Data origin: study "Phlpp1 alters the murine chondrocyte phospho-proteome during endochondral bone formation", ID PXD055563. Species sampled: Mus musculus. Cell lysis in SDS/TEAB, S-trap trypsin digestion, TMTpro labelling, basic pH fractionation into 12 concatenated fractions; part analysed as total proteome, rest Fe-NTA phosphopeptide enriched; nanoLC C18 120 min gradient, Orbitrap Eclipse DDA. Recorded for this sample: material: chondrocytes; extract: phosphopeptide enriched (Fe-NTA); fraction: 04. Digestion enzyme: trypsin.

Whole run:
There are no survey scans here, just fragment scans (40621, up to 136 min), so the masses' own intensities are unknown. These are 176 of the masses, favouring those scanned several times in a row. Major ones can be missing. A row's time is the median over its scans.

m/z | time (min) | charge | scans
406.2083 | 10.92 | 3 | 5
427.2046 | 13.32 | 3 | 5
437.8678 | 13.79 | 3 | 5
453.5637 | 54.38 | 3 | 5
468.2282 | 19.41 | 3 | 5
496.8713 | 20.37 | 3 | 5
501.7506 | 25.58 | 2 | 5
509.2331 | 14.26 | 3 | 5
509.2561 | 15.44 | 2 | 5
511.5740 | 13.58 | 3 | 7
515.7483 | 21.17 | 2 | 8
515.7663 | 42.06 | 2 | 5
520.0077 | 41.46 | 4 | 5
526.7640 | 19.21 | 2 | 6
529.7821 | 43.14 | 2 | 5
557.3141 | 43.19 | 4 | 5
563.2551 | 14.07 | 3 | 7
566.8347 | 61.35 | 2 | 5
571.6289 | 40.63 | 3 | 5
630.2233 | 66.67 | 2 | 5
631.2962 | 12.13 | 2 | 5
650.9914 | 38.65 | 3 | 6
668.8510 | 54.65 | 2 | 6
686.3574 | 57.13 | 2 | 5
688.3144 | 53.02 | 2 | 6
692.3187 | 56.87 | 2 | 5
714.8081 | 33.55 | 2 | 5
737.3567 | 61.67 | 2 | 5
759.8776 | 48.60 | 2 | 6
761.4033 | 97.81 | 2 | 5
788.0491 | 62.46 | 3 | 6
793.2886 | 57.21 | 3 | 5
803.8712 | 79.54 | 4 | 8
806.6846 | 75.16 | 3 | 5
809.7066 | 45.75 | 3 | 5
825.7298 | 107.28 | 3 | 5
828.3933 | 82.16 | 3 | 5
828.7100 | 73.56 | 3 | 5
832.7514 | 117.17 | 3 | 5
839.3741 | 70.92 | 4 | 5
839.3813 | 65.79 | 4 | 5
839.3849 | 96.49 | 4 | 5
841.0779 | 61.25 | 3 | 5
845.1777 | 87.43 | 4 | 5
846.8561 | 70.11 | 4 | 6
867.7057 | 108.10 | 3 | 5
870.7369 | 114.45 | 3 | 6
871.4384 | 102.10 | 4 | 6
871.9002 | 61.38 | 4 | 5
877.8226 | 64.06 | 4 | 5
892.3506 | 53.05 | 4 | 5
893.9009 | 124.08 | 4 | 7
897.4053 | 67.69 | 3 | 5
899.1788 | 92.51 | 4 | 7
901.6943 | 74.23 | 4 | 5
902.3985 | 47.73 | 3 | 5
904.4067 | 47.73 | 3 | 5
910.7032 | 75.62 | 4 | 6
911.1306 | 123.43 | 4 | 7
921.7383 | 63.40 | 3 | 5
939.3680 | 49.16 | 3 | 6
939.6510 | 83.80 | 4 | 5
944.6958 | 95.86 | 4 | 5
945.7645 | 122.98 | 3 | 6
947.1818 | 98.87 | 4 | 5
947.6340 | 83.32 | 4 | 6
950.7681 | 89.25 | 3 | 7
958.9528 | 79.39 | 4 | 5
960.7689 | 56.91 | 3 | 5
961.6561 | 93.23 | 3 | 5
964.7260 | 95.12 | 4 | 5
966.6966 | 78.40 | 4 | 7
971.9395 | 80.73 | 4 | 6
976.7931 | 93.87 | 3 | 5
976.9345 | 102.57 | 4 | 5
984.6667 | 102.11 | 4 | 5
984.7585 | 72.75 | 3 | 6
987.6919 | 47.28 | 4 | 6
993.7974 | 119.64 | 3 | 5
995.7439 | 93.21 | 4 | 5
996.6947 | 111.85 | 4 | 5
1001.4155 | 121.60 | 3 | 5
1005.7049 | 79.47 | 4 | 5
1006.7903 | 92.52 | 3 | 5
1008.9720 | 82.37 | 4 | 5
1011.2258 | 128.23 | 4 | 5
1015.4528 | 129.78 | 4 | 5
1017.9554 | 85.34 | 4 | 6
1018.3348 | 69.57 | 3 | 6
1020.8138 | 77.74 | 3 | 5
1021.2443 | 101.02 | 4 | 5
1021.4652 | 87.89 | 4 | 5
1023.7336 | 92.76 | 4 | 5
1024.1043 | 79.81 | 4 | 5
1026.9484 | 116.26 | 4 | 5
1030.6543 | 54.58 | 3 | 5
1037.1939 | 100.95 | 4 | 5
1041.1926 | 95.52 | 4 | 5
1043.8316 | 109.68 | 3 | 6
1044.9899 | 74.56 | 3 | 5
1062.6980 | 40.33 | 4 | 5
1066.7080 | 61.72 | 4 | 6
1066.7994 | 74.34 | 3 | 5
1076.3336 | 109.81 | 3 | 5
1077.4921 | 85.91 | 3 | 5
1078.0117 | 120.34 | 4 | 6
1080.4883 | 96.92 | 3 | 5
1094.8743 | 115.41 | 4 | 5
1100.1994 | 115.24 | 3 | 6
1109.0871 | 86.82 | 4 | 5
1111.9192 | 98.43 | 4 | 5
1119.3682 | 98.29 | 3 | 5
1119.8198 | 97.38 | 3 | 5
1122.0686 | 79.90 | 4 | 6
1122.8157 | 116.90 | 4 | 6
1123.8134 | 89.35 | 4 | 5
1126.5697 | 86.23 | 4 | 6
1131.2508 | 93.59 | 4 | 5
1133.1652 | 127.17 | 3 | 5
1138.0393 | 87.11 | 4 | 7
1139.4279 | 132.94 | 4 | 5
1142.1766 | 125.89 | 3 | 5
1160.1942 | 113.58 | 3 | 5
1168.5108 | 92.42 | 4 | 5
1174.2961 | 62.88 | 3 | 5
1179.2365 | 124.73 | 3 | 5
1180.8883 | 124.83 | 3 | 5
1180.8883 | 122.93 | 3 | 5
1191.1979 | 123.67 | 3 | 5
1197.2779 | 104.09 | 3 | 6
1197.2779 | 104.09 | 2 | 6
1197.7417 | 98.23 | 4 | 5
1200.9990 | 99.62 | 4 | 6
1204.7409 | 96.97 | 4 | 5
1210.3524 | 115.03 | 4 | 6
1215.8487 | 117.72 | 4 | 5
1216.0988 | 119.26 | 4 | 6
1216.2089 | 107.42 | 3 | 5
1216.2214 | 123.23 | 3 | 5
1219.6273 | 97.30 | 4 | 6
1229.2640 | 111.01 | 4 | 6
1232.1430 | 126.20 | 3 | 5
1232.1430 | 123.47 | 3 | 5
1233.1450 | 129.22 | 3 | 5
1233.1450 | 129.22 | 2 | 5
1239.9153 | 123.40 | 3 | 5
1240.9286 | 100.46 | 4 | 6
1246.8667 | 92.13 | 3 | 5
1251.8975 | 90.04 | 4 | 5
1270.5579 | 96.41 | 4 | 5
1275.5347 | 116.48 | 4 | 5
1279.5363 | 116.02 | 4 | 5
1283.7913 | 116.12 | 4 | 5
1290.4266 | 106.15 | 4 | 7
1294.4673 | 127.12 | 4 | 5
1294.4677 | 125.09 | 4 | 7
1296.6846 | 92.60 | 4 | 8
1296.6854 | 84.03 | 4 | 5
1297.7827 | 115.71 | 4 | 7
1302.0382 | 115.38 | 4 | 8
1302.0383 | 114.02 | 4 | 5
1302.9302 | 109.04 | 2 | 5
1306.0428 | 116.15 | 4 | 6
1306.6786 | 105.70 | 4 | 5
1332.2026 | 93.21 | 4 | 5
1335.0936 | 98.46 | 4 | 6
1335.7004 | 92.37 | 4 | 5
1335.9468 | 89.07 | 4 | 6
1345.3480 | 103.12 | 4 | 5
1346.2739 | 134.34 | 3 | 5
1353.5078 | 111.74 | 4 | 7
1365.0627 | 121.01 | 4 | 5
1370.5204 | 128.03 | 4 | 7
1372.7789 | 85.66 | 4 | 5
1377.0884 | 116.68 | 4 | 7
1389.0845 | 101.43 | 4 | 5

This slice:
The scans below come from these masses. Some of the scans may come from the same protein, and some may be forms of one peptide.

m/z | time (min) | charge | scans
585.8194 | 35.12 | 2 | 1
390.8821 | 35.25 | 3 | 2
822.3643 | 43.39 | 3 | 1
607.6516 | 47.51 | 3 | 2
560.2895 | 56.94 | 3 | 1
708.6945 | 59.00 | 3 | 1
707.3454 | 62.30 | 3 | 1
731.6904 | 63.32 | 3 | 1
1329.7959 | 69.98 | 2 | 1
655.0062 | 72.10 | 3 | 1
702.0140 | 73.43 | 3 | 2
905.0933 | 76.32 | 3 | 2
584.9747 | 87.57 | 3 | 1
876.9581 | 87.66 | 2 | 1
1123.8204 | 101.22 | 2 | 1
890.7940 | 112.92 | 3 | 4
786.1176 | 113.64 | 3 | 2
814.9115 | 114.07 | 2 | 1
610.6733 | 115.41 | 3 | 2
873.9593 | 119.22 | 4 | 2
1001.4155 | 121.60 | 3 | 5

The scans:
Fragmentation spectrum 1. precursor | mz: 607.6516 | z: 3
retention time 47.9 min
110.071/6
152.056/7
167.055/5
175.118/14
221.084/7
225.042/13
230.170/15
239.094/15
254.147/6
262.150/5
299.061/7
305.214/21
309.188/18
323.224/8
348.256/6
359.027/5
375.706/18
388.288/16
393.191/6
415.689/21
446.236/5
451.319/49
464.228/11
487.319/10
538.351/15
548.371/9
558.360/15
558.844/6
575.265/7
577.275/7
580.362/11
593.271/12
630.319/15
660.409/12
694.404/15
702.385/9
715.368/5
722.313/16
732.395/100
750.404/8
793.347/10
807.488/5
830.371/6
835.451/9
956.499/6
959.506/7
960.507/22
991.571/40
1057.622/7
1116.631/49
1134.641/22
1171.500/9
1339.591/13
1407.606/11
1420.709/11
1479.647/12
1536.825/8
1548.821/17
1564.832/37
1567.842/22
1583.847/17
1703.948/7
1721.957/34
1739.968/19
Peptide call: [TMTpro]-RSS[Phospho]DPSLNEK[TMTpro]
Match confidence: possible, 50%
Not ruled out: [TMTpro]-RS[Phospho]SDPSLNEK[TMTpro] (possible, 45%)
The fragments leave the site open.
Source protein: Phosphatidylinositol-3,5-bisphosphate 3-phosphatase MTMR3 (Mtmr3, Q8K296)
Marked peaks for the leading candidate:
732.395 → b4-98
451.319 → y1
991.571 → y6
415.689 → b4^2
305.214 → whole tag
309.188 → b3-98^2
694.404 → y3
580.362 → y2
830.371 → b4
807.488 → y4

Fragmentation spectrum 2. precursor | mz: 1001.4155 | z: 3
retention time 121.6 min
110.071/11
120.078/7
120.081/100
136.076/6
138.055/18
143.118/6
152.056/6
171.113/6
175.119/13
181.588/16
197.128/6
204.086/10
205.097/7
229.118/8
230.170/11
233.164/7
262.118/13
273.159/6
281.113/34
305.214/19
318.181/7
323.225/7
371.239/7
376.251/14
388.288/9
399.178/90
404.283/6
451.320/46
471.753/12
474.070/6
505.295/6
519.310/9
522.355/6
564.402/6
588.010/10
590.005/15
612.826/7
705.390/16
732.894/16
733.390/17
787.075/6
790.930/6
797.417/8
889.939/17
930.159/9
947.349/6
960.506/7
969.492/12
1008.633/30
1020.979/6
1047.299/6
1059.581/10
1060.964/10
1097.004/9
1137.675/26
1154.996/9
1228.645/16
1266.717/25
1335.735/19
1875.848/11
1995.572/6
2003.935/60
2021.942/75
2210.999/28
Peptide call: no confident match

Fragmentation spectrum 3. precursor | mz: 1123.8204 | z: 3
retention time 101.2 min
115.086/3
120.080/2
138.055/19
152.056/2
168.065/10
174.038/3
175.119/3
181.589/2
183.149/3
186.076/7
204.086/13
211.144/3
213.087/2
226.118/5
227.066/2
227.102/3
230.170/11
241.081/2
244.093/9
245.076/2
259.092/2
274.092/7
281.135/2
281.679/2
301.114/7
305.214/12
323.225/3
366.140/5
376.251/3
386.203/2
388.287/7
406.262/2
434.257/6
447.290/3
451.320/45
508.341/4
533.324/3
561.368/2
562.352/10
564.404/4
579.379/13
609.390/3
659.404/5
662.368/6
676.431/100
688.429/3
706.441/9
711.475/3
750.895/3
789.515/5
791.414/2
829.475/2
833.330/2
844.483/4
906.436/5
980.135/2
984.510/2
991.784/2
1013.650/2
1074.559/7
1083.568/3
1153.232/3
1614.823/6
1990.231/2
Peptide call: [TMTpro]-VEEEDTGDPFGFDSDDES[Phospho]LPVSS[Phospho]K[TMTpro]
Match confidence: possible, 55%
Not ruled out: [TMTpro]-VEEEDTGDPFGFDSDDES[Phospho]LPVS[Phospho]SK[TMTpro] (unlikely, 15%); [TMTpro]-VEEEDT[Phospho]GDPFGFDSDDESLPVSS[Phospho]K[TMTpro] (unlikely, 10%); [TMTpro]-VEEEDTGDPFGFDS[Phospho]DDESLPVSS[Phospho]K[TMTpro] (unlikely, 5%)
The fragments leave the site open.
Source protein: Wings apart-like protein homolog (Wapl, Q65Z40)
Marked peaks for the leading candidate:
451.320 → y1
305.214 → whole tag
706.441 → y4-98
662.368 → b3
906.436 → b5
533.324 → b2
1083.568 → y7-98
791.414 → b4
120.080 → F immonium

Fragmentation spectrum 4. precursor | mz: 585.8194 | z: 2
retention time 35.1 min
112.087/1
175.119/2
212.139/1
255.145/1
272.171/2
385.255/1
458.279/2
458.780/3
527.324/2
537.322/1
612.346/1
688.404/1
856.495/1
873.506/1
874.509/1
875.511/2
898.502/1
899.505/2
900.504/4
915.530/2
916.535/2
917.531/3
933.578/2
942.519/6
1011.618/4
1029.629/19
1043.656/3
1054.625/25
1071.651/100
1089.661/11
Peptide call: [TMTpro]-RTGS[Phospho]LPR
Match confidence: likely, 65%
Not ruled out: [TMTpro]-RT[Phospho]GSLPR (unlikely, 25%)
The fragments leave the site open.
Source protein: Proline and serine-rich protein 2 (Proser2, Q8C5R2) (or a close relative)
Marked peaks for the leading candidate:
175.119 → y1
272.171 → y2
612.346 → y6-98
385.255 → y3
255.145 → y2-17
688.404 → b4-98
112.087 → R-17 immonium

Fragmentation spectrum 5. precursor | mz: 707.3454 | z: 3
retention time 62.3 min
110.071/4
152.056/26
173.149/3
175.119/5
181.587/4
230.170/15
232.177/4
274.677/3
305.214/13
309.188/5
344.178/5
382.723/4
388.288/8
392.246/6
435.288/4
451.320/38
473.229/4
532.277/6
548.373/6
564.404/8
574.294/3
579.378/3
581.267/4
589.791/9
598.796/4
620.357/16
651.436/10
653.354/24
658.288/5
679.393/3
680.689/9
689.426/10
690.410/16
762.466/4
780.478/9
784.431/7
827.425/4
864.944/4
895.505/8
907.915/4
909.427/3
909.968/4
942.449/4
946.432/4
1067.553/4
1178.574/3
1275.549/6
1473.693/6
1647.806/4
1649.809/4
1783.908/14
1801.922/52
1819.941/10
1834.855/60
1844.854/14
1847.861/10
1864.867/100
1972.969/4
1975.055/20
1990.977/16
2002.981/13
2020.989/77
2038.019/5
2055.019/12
Peptide call: [TMTpro]-SRS[Phospho]FTM[Oxidation]DDESLK[TMTpro]
Match confidence: probable, 90%
Source protein: Proline and serine-rich protein 2 (Proser2, Q8C5R2)
Marked peaks:
451.320 → y1
305.214 → whole tag
651.436 → y3
780.478 → y4
564.404 → y2
895.505 → y5
392.246 → b1
309.188 → b3-98^2
382.723 → b4-98^2
946.432 → b5-17
762.466 → y4-18
473.229 → b5-18^2
274.677 → b2^2

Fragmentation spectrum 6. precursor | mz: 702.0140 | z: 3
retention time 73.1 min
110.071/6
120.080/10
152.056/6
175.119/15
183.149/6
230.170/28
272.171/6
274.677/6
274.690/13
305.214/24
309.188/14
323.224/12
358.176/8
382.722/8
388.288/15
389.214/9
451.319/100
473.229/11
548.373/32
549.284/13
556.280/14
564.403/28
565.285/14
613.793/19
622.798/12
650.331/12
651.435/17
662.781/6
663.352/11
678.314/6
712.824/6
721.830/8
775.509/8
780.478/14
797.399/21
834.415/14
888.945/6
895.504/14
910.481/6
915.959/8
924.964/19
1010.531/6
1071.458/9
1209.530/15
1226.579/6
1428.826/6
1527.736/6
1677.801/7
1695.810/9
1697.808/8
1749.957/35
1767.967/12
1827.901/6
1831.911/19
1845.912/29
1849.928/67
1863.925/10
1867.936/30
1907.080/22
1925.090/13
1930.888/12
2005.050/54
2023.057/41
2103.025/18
Relative to scan 5, this peptide measures about 15.99 Da lighter. Recurring here: that scan's b2^2, y1, y2, y3, y4 and y5.
Peptide call: [TMTpro]-SRS[Phospho]FTMDDESLK[TMTpro]
Match confidence: probable, 90%
Not ruled out: [TMTpro]-S[Phospho]RSFTMDDESLK[TMTpro] (unlikely, 5%)
The fragments leave the site open.
Source protein: Proline and serine-rich protein 2 (Proser2, Q8C5R2)
Marked peaks for the leading candidate:
451.319 → y1
564.403 → y2
305.214 → whole tag
613.793 → b8-98^2
651.435 → y3
1209.530 → b7
556.280 → b7-98^2
780.478 → y4
895.504 → y5
309.188 → b3-98^2
473.229 → b5-18^2
120.080 → F immonium
721.830 → b10-98^2
382.722 → b4-98^2
358.176 → b3^2
1010.531 → y6
678.314 → b9-98^2
662.781 → b8^2
274.677 → b2^2
1226.579 → b8-98

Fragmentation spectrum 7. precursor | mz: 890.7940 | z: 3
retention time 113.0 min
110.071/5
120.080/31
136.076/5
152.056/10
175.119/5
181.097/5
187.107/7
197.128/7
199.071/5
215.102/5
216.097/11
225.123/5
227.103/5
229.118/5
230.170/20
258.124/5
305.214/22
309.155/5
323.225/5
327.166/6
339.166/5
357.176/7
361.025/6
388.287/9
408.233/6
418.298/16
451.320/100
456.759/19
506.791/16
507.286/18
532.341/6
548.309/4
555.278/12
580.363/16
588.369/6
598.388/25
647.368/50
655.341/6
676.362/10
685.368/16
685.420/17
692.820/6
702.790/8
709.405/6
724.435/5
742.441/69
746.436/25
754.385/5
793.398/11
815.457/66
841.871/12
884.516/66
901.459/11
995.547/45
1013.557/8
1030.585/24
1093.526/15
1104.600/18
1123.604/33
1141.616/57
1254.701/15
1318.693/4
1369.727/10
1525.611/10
Peptide call: [TMTpro]-LGGDVS[Phospho]PTQIDVSQFGSFK[TMTpro]
Match confidence: confident, 99%
Source protein: Microtubule-associated protein 1B (Map1b, P14873)
Marked peaks:
451.320 → y1
742.441 → y4
815.457 → b6-98
1141.616 → b9-98
647.368 → b4
120.080 → F immonium
598.388 → y2
746.436 → b5
305.214 → whole tag
1104.600 → y7
685.420 → y3
418.298 → b1
1093.526 → b8-18
1254.701 → b10-98
555.278 → int(PTQID)
216.097 → int(SQ)
1369.727 → b11-98
1013.557 → b8-98
187.107 → int(VS)
357.176 → int(QID)
327.166 → int(PTQ)
532.341 → b3
309.155 → int(PTQ-18)
724.435 → y4-18
229.118 → int(ID)
215.102 → int(DV)
1318.693 → y9

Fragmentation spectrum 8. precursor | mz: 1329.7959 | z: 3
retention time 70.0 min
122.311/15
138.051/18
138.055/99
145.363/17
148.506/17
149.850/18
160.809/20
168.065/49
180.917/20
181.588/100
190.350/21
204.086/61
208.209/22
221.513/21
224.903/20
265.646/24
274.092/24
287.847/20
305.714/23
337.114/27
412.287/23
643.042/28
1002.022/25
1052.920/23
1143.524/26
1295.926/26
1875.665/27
Peptide call: unassigned

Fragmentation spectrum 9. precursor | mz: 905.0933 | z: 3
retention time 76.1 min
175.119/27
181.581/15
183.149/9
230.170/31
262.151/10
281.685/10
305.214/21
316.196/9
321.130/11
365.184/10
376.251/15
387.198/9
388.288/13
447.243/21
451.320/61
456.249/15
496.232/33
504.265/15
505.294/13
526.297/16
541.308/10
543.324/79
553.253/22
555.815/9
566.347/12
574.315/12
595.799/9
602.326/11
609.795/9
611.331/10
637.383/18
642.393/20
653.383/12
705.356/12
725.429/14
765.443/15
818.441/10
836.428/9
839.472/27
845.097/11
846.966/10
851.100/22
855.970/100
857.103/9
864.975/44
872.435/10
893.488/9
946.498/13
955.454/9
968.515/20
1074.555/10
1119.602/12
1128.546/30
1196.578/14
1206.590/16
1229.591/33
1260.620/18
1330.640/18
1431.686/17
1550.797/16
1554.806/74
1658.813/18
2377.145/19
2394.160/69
Peptide call: [TMTpro]-TRS[Phospho]FDNLTTTC[Carbamidomethyl]ENM[Oxidation]VPLASR
Match confidence: probable, 95%
Not ruled out: [TMTpro]-T[Phospho]RSFDNLTTTC[Carbamidomethyl]ENM[Oxidation]VPLASR (unlikely, 5%)
The fragments leave the site open.
Source protein: Phosphatidylinositol-3,5-bisphosphate 3-phosphatase MTMR3 (Mtmr3, Q8K296)
Marked peaks for the leading candidate:
543.324 → y5
1229.591 → y11-64
496.232 → b5^2
1128.546 → y10-64
839.472 → y8-64
175.119 → y1
553.253 → b6^2
447.243 → b5-98^2
305.214 → whole tag
968.515 → y9-64
642.393 → y6
1330.640 → y12-64
1658.813 → y15-64
1431.686 → y13-64
526.297 → y5-17
504.265 → b6-98^2
725.429 → y7-64
262.151 → y2
281.685 → b2^2
611.331 → b8-98^2
365.184 → b3^2
872.435 → p-98^3
316.196 → b3-98^2
609.795 → b7^2

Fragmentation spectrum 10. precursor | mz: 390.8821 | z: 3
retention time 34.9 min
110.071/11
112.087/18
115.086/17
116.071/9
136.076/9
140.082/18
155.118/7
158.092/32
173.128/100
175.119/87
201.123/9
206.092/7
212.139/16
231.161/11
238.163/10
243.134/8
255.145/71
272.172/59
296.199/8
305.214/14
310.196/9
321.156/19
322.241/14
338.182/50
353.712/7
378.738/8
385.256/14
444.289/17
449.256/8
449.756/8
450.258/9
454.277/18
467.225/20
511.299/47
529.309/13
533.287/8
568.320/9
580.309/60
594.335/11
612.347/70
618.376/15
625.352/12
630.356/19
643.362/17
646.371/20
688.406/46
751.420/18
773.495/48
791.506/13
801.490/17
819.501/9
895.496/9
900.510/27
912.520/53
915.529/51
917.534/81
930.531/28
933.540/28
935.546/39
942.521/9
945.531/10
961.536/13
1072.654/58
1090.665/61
Peptide call: [TMTpro]-RTGS[Phospho]LPR
Match confidence: probable, 90%
Not ruled out: [TMTpro]-RT[Phospho]GSLPR (unlikely, 10%)
The fragments leave the site open.
Source protein: Proline and serine-rich protein 2 (Proser2, Q8C5R2) (or a close relative)
Marked peaks for the leading candidate:
175.119 → y1
255.145 → y2-17
612.347 → y6-98
272.172 → y2
511.299 → y5-98
688.406 → b4-98
158.092 → y1-17
454.277 → y4-98
112.087 → R-17 immonium
801.490 → b5-98
385.256 → y3
305.214 → whole tag
231.161 → b1^2
310.196 → b3^2

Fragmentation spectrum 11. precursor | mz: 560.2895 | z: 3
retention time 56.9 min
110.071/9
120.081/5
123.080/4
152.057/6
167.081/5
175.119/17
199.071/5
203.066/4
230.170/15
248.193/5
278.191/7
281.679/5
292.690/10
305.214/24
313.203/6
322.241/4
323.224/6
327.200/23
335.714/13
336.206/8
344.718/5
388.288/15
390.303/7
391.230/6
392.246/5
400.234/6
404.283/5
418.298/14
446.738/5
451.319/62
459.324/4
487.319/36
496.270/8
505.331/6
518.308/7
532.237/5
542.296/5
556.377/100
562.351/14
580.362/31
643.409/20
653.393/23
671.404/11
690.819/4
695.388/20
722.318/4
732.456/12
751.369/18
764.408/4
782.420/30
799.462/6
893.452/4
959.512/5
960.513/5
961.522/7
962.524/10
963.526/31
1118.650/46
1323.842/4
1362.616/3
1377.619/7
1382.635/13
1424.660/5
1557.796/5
Peptide call: [TMTpro]-IS[Phospho]PSQSDEK[TMTpro]
Match confidence: confident, 98%
Source protein: Zinc finger protein 521 (Znf521, Q6KAS7)
Marked peaks:
451.319 → y1
487.319 → b2-98
580.362 → y2
782.420 → y4
305.214 → whole tag
695.388 → y3
751.369 → b4-18
562.351 → y2-18
418.298 → b1
671.404 → b4-98
390.303 → a1
799.462 → b5-98
281.679 → y2-18^2
446.738 → y5-18^2
764.408 → y4-18
893.452 → y5-17

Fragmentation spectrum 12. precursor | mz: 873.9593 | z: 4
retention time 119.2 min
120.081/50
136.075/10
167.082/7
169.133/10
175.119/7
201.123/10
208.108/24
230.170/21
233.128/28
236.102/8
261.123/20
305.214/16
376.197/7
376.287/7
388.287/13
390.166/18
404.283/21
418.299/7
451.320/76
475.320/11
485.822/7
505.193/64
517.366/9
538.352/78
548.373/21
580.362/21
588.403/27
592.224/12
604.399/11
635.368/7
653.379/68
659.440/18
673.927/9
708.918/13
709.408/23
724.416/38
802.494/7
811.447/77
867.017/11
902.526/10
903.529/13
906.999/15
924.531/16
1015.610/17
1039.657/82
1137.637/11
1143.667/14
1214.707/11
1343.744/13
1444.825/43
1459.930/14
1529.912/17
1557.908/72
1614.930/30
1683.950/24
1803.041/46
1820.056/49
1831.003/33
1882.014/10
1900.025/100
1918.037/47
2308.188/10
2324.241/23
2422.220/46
Peptide call: [TMTpro]-VLSPLRS[Phospho]PPLLGSESPYEDFLSADSK[TMTpro]
Match confidence: probable, 90%
Not ruled out: [TMTpro]-VLS[Phospho]PLRSPPLLGSESPYEDFLSADSK[TMTpro] (unlikely, 10%)
The fragments leave the site open.
Source protein: Microtubule-associated protein 1B (Map1b, P14873)
Marked peaks for the leading candidate:
1900.025 → b15-18
1039.657 → b7-98
538.352 → y2
811.447 → y5
451.320 → y1
1557.908 → b11
653.379 → y3
505.193 → int(PYED)
120.081 → F immonium
1820.056 → b15-98
1918.037 → b15
2422.220 → b19
1444.825 → b10
724.416 → y4
1831.003 → b14
1614.930 → b12
233.128 → int(PY-28)
1683.950 → b13-18
2324.241 → b19-98
404.283 → b1
261.123 → int(PY)
390.166 → int(PYE)
1529.912 → a11
305.214 → whole tag
924.531 → y6
906.999 → b14-18^2
1459.930 → b11-98
604.399 → b3
1137.637 → b7
867.017 → b14-98^2
136.075 → Y immonium
201.123 → int(LS)
673.927 → b10-98^2
517.366 → b2
635.368 → y3-18
802.494 → b13-98^2
485.822 → b6^2
376.287 → a1

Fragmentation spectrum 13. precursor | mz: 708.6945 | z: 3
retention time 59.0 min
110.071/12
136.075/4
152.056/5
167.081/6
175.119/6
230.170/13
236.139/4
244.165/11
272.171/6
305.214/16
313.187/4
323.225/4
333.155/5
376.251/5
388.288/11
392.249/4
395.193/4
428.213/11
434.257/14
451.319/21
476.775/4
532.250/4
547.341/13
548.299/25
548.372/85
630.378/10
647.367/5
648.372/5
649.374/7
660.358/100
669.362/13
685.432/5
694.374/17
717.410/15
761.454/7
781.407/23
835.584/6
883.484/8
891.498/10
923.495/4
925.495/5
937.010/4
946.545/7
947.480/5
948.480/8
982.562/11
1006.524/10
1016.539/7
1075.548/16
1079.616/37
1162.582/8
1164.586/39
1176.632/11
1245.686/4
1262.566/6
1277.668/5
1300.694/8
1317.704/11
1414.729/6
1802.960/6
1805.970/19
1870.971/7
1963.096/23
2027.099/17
Peptide call: [TMTpro]-ELM[Oxidation]SPS[Phospho]PPAEHPK[TMTpro]
Match confidence: confident, 98%
Source protein: Proline and serine-rich protein 2 (Proser2, Q8C5R2)
Marked peaks:
548.372 → y2
1079.616 → y7
781.407 → b4
451.319 → y1
694.374 → b3
305.214 → whole tag
717.410 → b4-64
434.257 → b1
547.341 → b2
110.071 → H immonium
982.562 → y6
630.378 → b3-64
685.432 → y3
947.480 → b6-98
532.250 → int(PPAEH)
395.193 → int(PPAE)
1245.686 → y9-98

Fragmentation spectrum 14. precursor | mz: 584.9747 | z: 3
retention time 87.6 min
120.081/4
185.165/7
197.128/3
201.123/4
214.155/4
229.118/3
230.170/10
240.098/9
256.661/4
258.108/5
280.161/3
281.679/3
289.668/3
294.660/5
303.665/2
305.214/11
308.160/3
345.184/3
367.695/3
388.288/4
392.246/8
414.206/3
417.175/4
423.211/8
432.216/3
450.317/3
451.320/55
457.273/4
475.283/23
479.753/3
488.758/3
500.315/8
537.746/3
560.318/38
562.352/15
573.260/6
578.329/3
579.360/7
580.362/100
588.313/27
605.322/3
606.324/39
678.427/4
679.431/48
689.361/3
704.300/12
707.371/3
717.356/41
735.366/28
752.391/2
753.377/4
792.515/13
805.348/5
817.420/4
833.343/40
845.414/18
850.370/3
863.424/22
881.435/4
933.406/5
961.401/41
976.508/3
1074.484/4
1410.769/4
Peptide call: [TMTpro]-ST[Phospho]MEQLVEK[TMTpro]
Match confidence: confident, 98%
Source protein: Myotubularin-related protein 13 (Sbf2, E9PXF8)
Marked peaks:
580.362 → y2
451.320 → y1
679.431 → y3
961.401 → b5
833.343 → b4
606.324 → b3-98
735.366 → b4-98
475.283 → b2-98
863.424 → b5-98
562.352 → y2-18
792.515 → y4
704.300 → b3
305.214 → whole tag
240.098 → int(EQ-18)
392.246 → b1
573.260 → b2
258.108 → int(EQ)
805.348 → a4
933.406 → a5
201.123 → int(VE-28)
1074.484 → b6
281.679 → y2-18^2
976.508 → b6-98
229.118 → int(VE)

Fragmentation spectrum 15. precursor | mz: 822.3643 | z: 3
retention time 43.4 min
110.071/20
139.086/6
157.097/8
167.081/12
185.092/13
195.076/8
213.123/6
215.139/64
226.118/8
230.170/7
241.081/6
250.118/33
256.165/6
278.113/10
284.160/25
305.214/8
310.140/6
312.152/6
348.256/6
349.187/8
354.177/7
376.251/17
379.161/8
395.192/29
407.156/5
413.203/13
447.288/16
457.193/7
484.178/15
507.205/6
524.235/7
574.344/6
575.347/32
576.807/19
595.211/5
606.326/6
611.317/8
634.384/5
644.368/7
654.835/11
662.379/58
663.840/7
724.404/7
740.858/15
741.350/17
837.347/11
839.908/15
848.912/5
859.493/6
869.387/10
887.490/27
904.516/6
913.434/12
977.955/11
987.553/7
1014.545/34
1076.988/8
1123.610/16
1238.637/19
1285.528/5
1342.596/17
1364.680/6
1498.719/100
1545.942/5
Peptide call: [TMTpro]-AAQSPQQHSSGDPTEEES[Phospho]PV
Match confidence: confident, 98%
Source protein: Monocarboxylate transporter 1 (Slc16a1, P53986)
Marked peaks:
1498.719 → b12
215.139 → y2
662.379 → b4
575.347 → b3
887.490 → b6
284.160 → y3-98
110.071 → H immonium
576.807 → b8^2
376.251 → b1
741.350 → b12-17^2
447.288 → b2
839.908 → b14-18^2
740.858 → b12-18^2
413.203 → y4-98
185.092 → int(SP)
167.081 → int(SP-18)
913.434 → b15^2
977.955 → b16^2
654.835 → b10-18^2
869.387 → y8-98
305.214 → whole tag
226.118 → int(PQ)
157.097 → int(SP-28)
611.317 → b9-18^2
1076.988 → b18-98^2
457.193 → int(PTEE)
663.840 → b10^2
644.368 → b4-18
354.177 → int(PQQ)
859.493 → a6
348.256 → a1
634.384 → a4
848.912 → b14^2

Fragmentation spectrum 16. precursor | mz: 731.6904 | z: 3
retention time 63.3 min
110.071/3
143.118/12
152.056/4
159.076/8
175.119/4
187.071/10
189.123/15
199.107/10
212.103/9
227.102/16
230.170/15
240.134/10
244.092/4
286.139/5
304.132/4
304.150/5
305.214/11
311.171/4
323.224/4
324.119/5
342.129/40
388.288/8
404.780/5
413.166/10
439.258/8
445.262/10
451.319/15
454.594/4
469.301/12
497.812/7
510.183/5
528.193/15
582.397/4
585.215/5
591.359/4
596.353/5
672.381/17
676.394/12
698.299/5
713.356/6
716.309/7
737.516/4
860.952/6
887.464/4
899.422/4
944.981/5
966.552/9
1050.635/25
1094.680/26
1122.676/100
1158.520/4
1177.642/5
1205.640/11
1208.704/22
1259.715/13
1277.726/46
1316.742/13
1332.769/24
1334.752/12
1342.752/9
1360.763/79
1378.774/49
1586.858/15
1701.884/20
Peptide call: [TMTpro]-K[TMTpro]AEGGAS[Phospho]STPEDADGI
Match confidence: possible, 50%
Not ruled out: [TMTpro]-K[TMTpro]AEGGASST[Phospho]PEDADGI (unlikely, 30%); [TMTpro]-K[TMTpro]AEGGASS[Phospho]TPEDADGI (unlikely, 20%)
The fragments leave the site open.
Source protein: Ring finger protein 113A2 (Rnf113a2, Q14B01)
Marked peaks for the leading candidate:
1122.676 → b6
342.129 → int(PED)
1094.680 → a6
528.193 → int(PEDAD)
189.123 → y2
469.301 → b3^2
305.214 → whole tag
413.166 → int(PEDA)
716.309 → y7
497.812 → b4^2
860.952 → b12-98^2
585.215 → int(PEDADG)
304.150 → y3
404.780 → b2^2
324.119 → int(PED-18)
596.353 → b7-98^2
286.139 → y3-18
698.299 → y7-18
737.516 → b1
244.092 → int(EGG)

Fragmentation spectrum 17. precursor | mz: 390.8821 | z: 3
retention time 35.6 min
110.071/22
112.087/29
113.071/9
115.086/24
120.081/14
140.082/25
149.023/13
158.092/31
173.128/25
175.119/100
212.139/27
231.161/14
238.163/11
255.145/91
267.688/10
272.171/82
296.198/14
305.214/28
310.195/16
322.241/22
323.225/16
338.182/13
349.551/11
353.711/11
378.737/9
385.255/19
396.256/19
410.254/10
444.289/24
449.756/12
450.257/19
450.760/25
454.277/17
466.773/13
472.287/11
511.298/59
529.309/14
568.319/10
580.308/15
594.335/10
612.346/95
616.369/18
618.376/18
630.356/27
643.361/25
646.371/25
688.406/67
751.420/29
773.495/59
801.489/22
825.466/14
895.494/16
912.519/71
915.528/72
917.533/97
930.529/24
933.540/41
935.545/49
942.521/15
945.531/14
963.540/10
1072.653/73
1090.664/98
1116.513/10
Same precursor as scan 10. A modification may sit on another residue here, which would move the fragments between the two sites. Recurring here: that scan's b1^2, y1, y2 and y3.
Peptide call: [TMTpro]-RT[Phospho]GSLPR
Match confidence: possible, 60%
Not ruled out: [TMTpro]-RTGS[Phospho]LPR (unlikely, 35%)
The fragments leave the site open.
Source protein: Proline and serine-rich protein 2 (Proser2, Q8C5R2) (or a close relative)
Marked peaks for the leading candidate:
175.119 → y1
612.346 → y6-98
255.145 → y2-17
272.171 → y2
688.406 → b4-98
511.298 → y5-18
158.092 → y1-17
112.087 → R-17 immonium
305.214 → whole tag
801.489 → b5-98
385.255 → y3
454.277 → y4-18
529.309 → y5
231.161 → b1^2
472.287 → y4

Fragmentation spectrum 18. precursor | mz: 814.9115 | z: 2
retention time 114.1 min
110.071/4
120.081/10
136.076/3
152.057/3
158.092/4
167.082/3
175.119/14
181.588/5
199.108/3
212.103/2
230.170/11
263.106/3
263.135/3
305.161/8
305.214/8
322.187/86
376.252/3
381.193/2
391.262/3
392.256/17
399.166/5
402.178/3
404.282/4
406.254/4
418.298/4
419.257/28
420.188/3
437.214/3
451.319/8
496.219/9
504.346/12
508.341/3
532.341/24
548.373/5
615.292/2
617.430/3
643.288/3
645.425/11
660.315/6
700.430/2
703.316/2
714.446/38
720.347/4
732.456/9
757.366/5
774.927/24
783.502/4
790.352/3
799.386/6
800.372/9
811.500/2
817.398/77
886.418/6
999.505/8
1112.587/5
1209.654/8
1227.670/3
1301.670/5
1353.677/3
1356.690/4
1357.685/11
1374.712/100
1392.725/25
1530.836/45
Peptide call: [TMTpro]-NIIS[Phospho]PPWDFR
Match confidence: confident, 99%
Source protein: Cell division cycle protein 16 homolog (Cdc16, Q8R349)
Marked peaks:
322.187 → y2
817.398 → y6
714.446 → b4-98
419.257 → b1
532.341 → b2
175.119 → y1
504.346 → a2
645.425 → b3
120.081 → F immonium
496.219 → int(PPWD)
800.372 → y6-17
305.214 → whole tag
1209.654 → b8-98
999.505 → y8-98
305.161 → y2-17
886.418 → y7-98
799.386 → y6-18
399.166 → int(PWD)
1112.587 → y9-98
158.092 → y1-17
720.347 → y5
437.214 → y3
617.430 → a3
391.262 → a1
420.188 → y3-17
643.288 → int(PPWDF)
811.500 → b5-98
381.193 → int(PPW)
703.316 → y5-17

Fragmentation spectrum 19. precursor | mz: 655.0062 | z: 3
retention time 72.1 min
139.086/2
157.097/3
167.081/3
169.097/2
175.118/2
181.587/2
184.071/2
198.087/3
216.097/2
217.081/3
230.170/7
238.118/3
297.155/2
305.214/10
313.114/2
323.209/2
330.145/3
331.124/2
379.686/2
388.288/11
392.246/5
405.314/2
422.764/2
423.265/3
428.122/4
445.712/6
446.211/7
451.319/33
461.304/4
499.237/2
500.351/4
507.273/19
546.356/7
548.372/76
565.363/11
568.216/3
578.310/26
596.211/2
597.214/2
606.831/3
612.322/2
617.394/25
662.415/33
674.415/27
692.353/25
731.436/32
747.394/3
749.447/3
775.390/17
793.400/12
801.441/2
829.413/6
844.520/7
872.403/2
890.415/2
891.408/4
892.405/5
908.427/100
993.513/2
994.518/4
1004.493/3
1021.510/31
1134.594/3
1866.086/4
Peptide call: [TMTpro]-SDANTDLIGGS[Phospho]PK[TMTpro]
Match confidence: confident, 99%
Source protein: Monocarboxylate transporter 1 (Slc16a1, P53986)
Marked peaks:
908.427 → b6
548.372 → y2
451.319 → y1
731.436 → y5-98
1021.510 → b7
674.415 → y4-98
578.310 → b3
617.394 → y3-98
692.353 → b4
507.273 → b2
775.390 → b5-18
793.400 → b5
305.214 → whole tag
844.520 → y6-98
829.413 → y5
392.246 → b1
892.405 → b6-17 isotope
891.408 → b6-17
1134.594 → b8
198.087 → int(NT-18)
1004.493 → b7-17
217.081 → int(TD)
422.764 → y6-98^2
993.513 → a7
890.415 → b6-18
216.097 → int(NT)
313.114 → int(NTD-18)
331.124 → int(NTD)

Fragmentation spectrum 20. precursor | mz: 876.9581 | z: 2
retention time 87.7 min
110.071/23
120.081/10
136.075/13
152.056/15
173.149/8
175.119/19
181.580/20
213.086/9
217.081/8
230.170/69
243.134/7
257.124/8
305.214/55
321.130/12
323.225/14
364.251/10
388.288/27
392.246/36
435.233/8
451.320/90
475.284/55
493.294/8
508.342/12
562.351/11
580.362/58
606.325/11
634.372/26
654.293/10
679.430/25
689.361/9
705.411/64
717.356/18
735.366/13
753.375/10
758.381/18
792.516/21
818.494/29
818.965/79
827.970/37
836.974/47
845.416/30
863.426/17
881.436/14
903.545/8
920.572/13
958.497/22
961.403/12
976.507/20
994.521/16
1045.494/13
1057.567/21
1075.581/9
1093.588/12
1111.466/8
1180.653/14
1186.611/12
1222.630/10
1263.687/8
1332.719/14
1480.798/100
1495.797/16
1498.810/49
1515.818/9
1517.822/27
Same neutral mass as scan 14, at another charge and at about the same time. The peaks in common include that scan's b1, b5, y1, y2, y3 and y4.
Peptide call: [TMTpro]-ST[Phospho]MEQLVEK[TMTpro]
Match confidence: confident, 98%
Source protein: Myotubularin-related protein 13 (Sbf2, E9PXF8)
Marked peaks:
451.320 → y1
580.362 → y2
475.284 → b2-98
305.214 → whole tag
827.970 → p-98^2
392.246 → b1
679.430 → y3
792.516 → y4
976.507 → b6-98
863.426 → b5-98
1180.653 → y7
920.572 → y5
735.366 → b4-98
961.403 → b5
606.325 → b3-98
562.351 → y2-18
364.251 → a1
1075.581 → b7-98
903.545 → y5-17
1263.687 → y8-98

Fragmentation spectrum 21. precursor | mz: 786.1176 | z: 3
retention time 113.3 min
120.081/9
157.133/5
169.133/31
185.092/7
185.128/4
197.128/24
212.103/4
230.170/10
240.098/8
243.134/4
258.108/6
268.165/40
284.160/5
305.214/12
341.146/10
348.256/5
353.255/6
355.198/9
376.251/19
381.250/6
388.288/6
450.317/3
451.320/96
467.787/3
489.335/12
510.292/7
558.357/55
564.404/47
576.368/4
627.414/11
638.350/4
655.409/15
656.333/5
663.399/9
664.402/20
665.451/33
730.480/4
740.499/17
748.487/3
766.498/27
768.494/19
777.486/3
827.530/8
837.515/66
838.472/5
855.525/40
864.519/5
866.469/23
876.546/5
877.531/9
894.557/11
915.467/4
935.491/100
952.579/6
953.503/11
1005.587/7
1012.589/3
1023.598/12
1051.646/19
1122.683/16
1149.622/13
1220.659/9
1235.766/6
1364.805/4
Peptide call: [TMTpro]-ALS[Phospho]PLSPVAIEQTTLK[TMTpro]
Match confidence: confident, 99%
Source protein: Zinc finger protein 521 (Znf521, Q6KAS7)
Marked peaks:
935.491 → b6-18
451.320 → y1
558.357 → b3-98
564.404 → y2
855.525 → b6-98
268.165 → int(PVA)
665.451 → y3
169.133 → int(PV-28)
766.498 → y4
197.128 → int(PV)
866.469 → b5
376.251 → b1
768.494 → b5-98
1051.646 → b8-98
1122.683 → b9-98
655.409 → b4-98
1149.622 → b8
305.214 → whole tag
489.335 → b2
1023.598 → y6
953.503 → b6
894.557 → y5
1220.659 → b9
355.198 → int(SPVA)
877.531 → y5-17
240.098 → int(EQ-18)
1005.587 → y6-18
185.092 → int(SP)
510.292 → int(PVAIE)
1235.766 → b10-98
381.250 → int(PVAI)
952.579 → b7-98
258.108 → int(EQ)
838.472 → a5
157.133 → int(AI-28)
876.546 → y5-18
656.333 → b3
284.160 → int(SPV)
348.256 → a1
185.128 → int(AI)
243.134 → int(IE)
1364.805 → b11-98
638.350 → int(PVAIEQ)
748.487 → y4-18

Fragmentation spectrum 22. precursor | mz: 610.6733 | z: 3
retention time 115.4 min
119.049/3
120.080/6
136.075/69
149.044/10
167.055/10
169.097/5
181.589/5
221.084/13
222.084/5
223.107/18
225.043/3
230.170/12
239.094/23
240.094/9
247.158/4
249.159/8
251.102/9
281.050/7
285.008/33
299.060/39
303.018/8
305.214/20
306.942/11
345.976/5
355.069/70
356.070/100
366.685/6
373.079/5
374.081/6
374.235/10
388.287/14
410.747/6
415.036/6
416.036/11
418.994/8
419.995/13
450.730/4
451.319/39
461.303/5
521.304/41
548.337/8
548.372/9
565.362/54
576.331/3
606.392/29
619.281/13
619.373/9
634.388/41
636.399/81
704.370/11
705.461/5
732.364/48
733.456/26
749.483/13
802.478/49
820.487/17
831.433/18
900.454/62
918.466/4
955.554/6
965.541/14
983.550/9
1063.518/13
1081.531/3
Peptide call: [TMTpro]-S[Phospho]FLVSYIANK[TMTpro]
Match confidence: confident, 99%
Source protein: Glutamine--tRNA ligase (Qars1, Q8BML9)
Marked peaks:
636.399 → y3
136.075 → Y immonium
900.454 → b5-18
565.362 → y2
732.364 → b3
634.388 → b3-98
521.304 → b2-98
451.319 → y1
733.456 → b4-98
305.214 → whole tag
831.433 → b4
223.107 → int(SY-28)
820.487 → b5-98
619.281 → b2
1063.518 → b6-18
749.483 → y4
704.370 → a3
983.550 → b6-98
619.373 → y3-17
251.102 → int(SY)
548.337 → y2-17
120.080 → F immonium
918.466 → b5
1081.531 → b6

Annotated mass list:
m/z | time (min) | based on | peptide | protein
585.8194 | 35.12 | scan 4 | [TMTpro]-RTGS[Phospho]LPR (site uncertain) | Proser2 (or a close relative)
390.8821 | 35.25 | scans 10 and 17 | [TMTpro]-RTGS[Phospho]LPR (site uncertain) | Proser2 (or a close relative)
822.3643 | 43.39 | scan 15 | [TMTpro]-AAQSPQQHSSGDPTEEES[Phospho]PV | Slc16a1
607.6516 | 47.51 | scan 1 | [TMTpro]-RSS[Phospho]DPSLNEK[TMTpro] (site uncertain) | Mtmr3
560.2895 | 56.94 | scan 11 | [TMTpro]-IS[Phospho]PSQSDEK[TMTpro] | Znf521
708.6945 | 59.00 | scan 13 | [TMTpro]-ELM[Oxidation]SPS[Phospho]PPAEHPK[TMTpro] | Proser2
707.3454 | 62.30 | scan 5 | [TMTpro]-SRS[Phospho]FTM[Oxidation]DDESLK[TMTpro] | Proser2
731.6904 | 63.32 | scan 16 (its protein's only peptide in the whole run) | [TMTpro]-K[TMTpro]AEGGAS[Phospho]STPEDADGI (site uncertain) | Rnf113a2 (rests on one peptide)
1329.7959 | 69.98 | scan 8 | unassigned | -
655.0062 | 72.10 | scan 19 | [TMTpro]-SDANTDLIGGS[Phospho]PK[TMTpro] | Slc16a1
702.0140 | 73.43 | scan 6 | [TMTpro]-SRS[Phospho]FTMDDESLK[TMTpro] (site uncertain) | Proser2
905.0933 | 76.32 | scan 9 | [TMTpro]-TRS[Phospho]FDNLTTTC[Carbamidomethyl]ENM[Oxidation]VPLASR (site uncertain) | Mtmr3
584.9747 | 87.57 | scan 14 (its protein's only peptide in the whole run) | [TMTpro]-ST[Phospho]MEQLVEK[TMTpro] | Sbf2 (rests on one peptide)
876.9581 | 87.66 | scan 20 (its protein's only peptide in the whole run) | [TMTpro]-ST[Phospho]MEQLVEK[TMTpro] | Sbf2 (rests on one peptide)
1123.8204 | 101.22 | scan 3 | [TMTpro]-VEEEDTGDPFGFDSDDES[Phospho]LPVSS[Phospho]K[TMTpro] (site uncertain) | Wapl
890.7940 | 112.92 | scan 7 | [TMTpro]-LGGDVS[Phospho]PTQIDVSQFGSFK[TMTpro] | Map1b
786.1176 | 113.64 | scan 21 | [TMTpro]-ALS[Phospho]PLSPVAIEQTTLK[TMTpro] | Znf521
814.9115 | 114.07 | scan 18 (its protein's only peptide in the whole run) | [TMTpro]-NIIS[Phospho]PPWDFR | Cdc16 (rests on one peptide)
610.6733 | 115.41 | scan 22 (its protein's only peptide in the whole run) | [TMTpro]-S[Phospho]FLVSYIANK[TMTpro] | Qars1 (rests on one peptide)
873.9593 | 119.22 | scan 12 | [TMTpro]-VLSPLRS[Phospho]PPLLGSESPYEDFLSADSK[TMTpro] (site uncertain) | Map1b
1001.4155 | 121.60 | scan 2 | unassigned | -

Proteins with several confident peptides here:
- Scans 1 and 9: 2 peptides of Phosphatidylinositol-3,5-bisphosphate 3-phosphatase MTMR3 (Mtmr3, Q8K296). These scans cover residues 611-640 of its 1196 residues.
- Scans 4, 5, 6, 10, 13 and 17: 3 peptides of Proline and serine-rich protein 2 (Proser2, Q8C5R2). These scans cover residues 41-52, 182-194 and 428-434 of its 471 residues. 1 of the peptides could also come from a close relative.
- Scans 7 and 12: 2 peptides of Microtubule-associated protein 1B (Map1b, P14873). These scans cover residues 1389-1414 and 1492-1510 of its 2464 residues.
- Scans 11 and 21: 2 peptides of Zinc finger protein 521 (Znf521, Q6KAS7). These scans cover residues 603-618 and 1184-1192 of its 1311 residues.
- Scans 15 and 19: 2 peptides of Monocarboxylate transporter 1 (Slc16a1, P53986). These scans cover residues 220-232 and 474-493 of its 493 residues.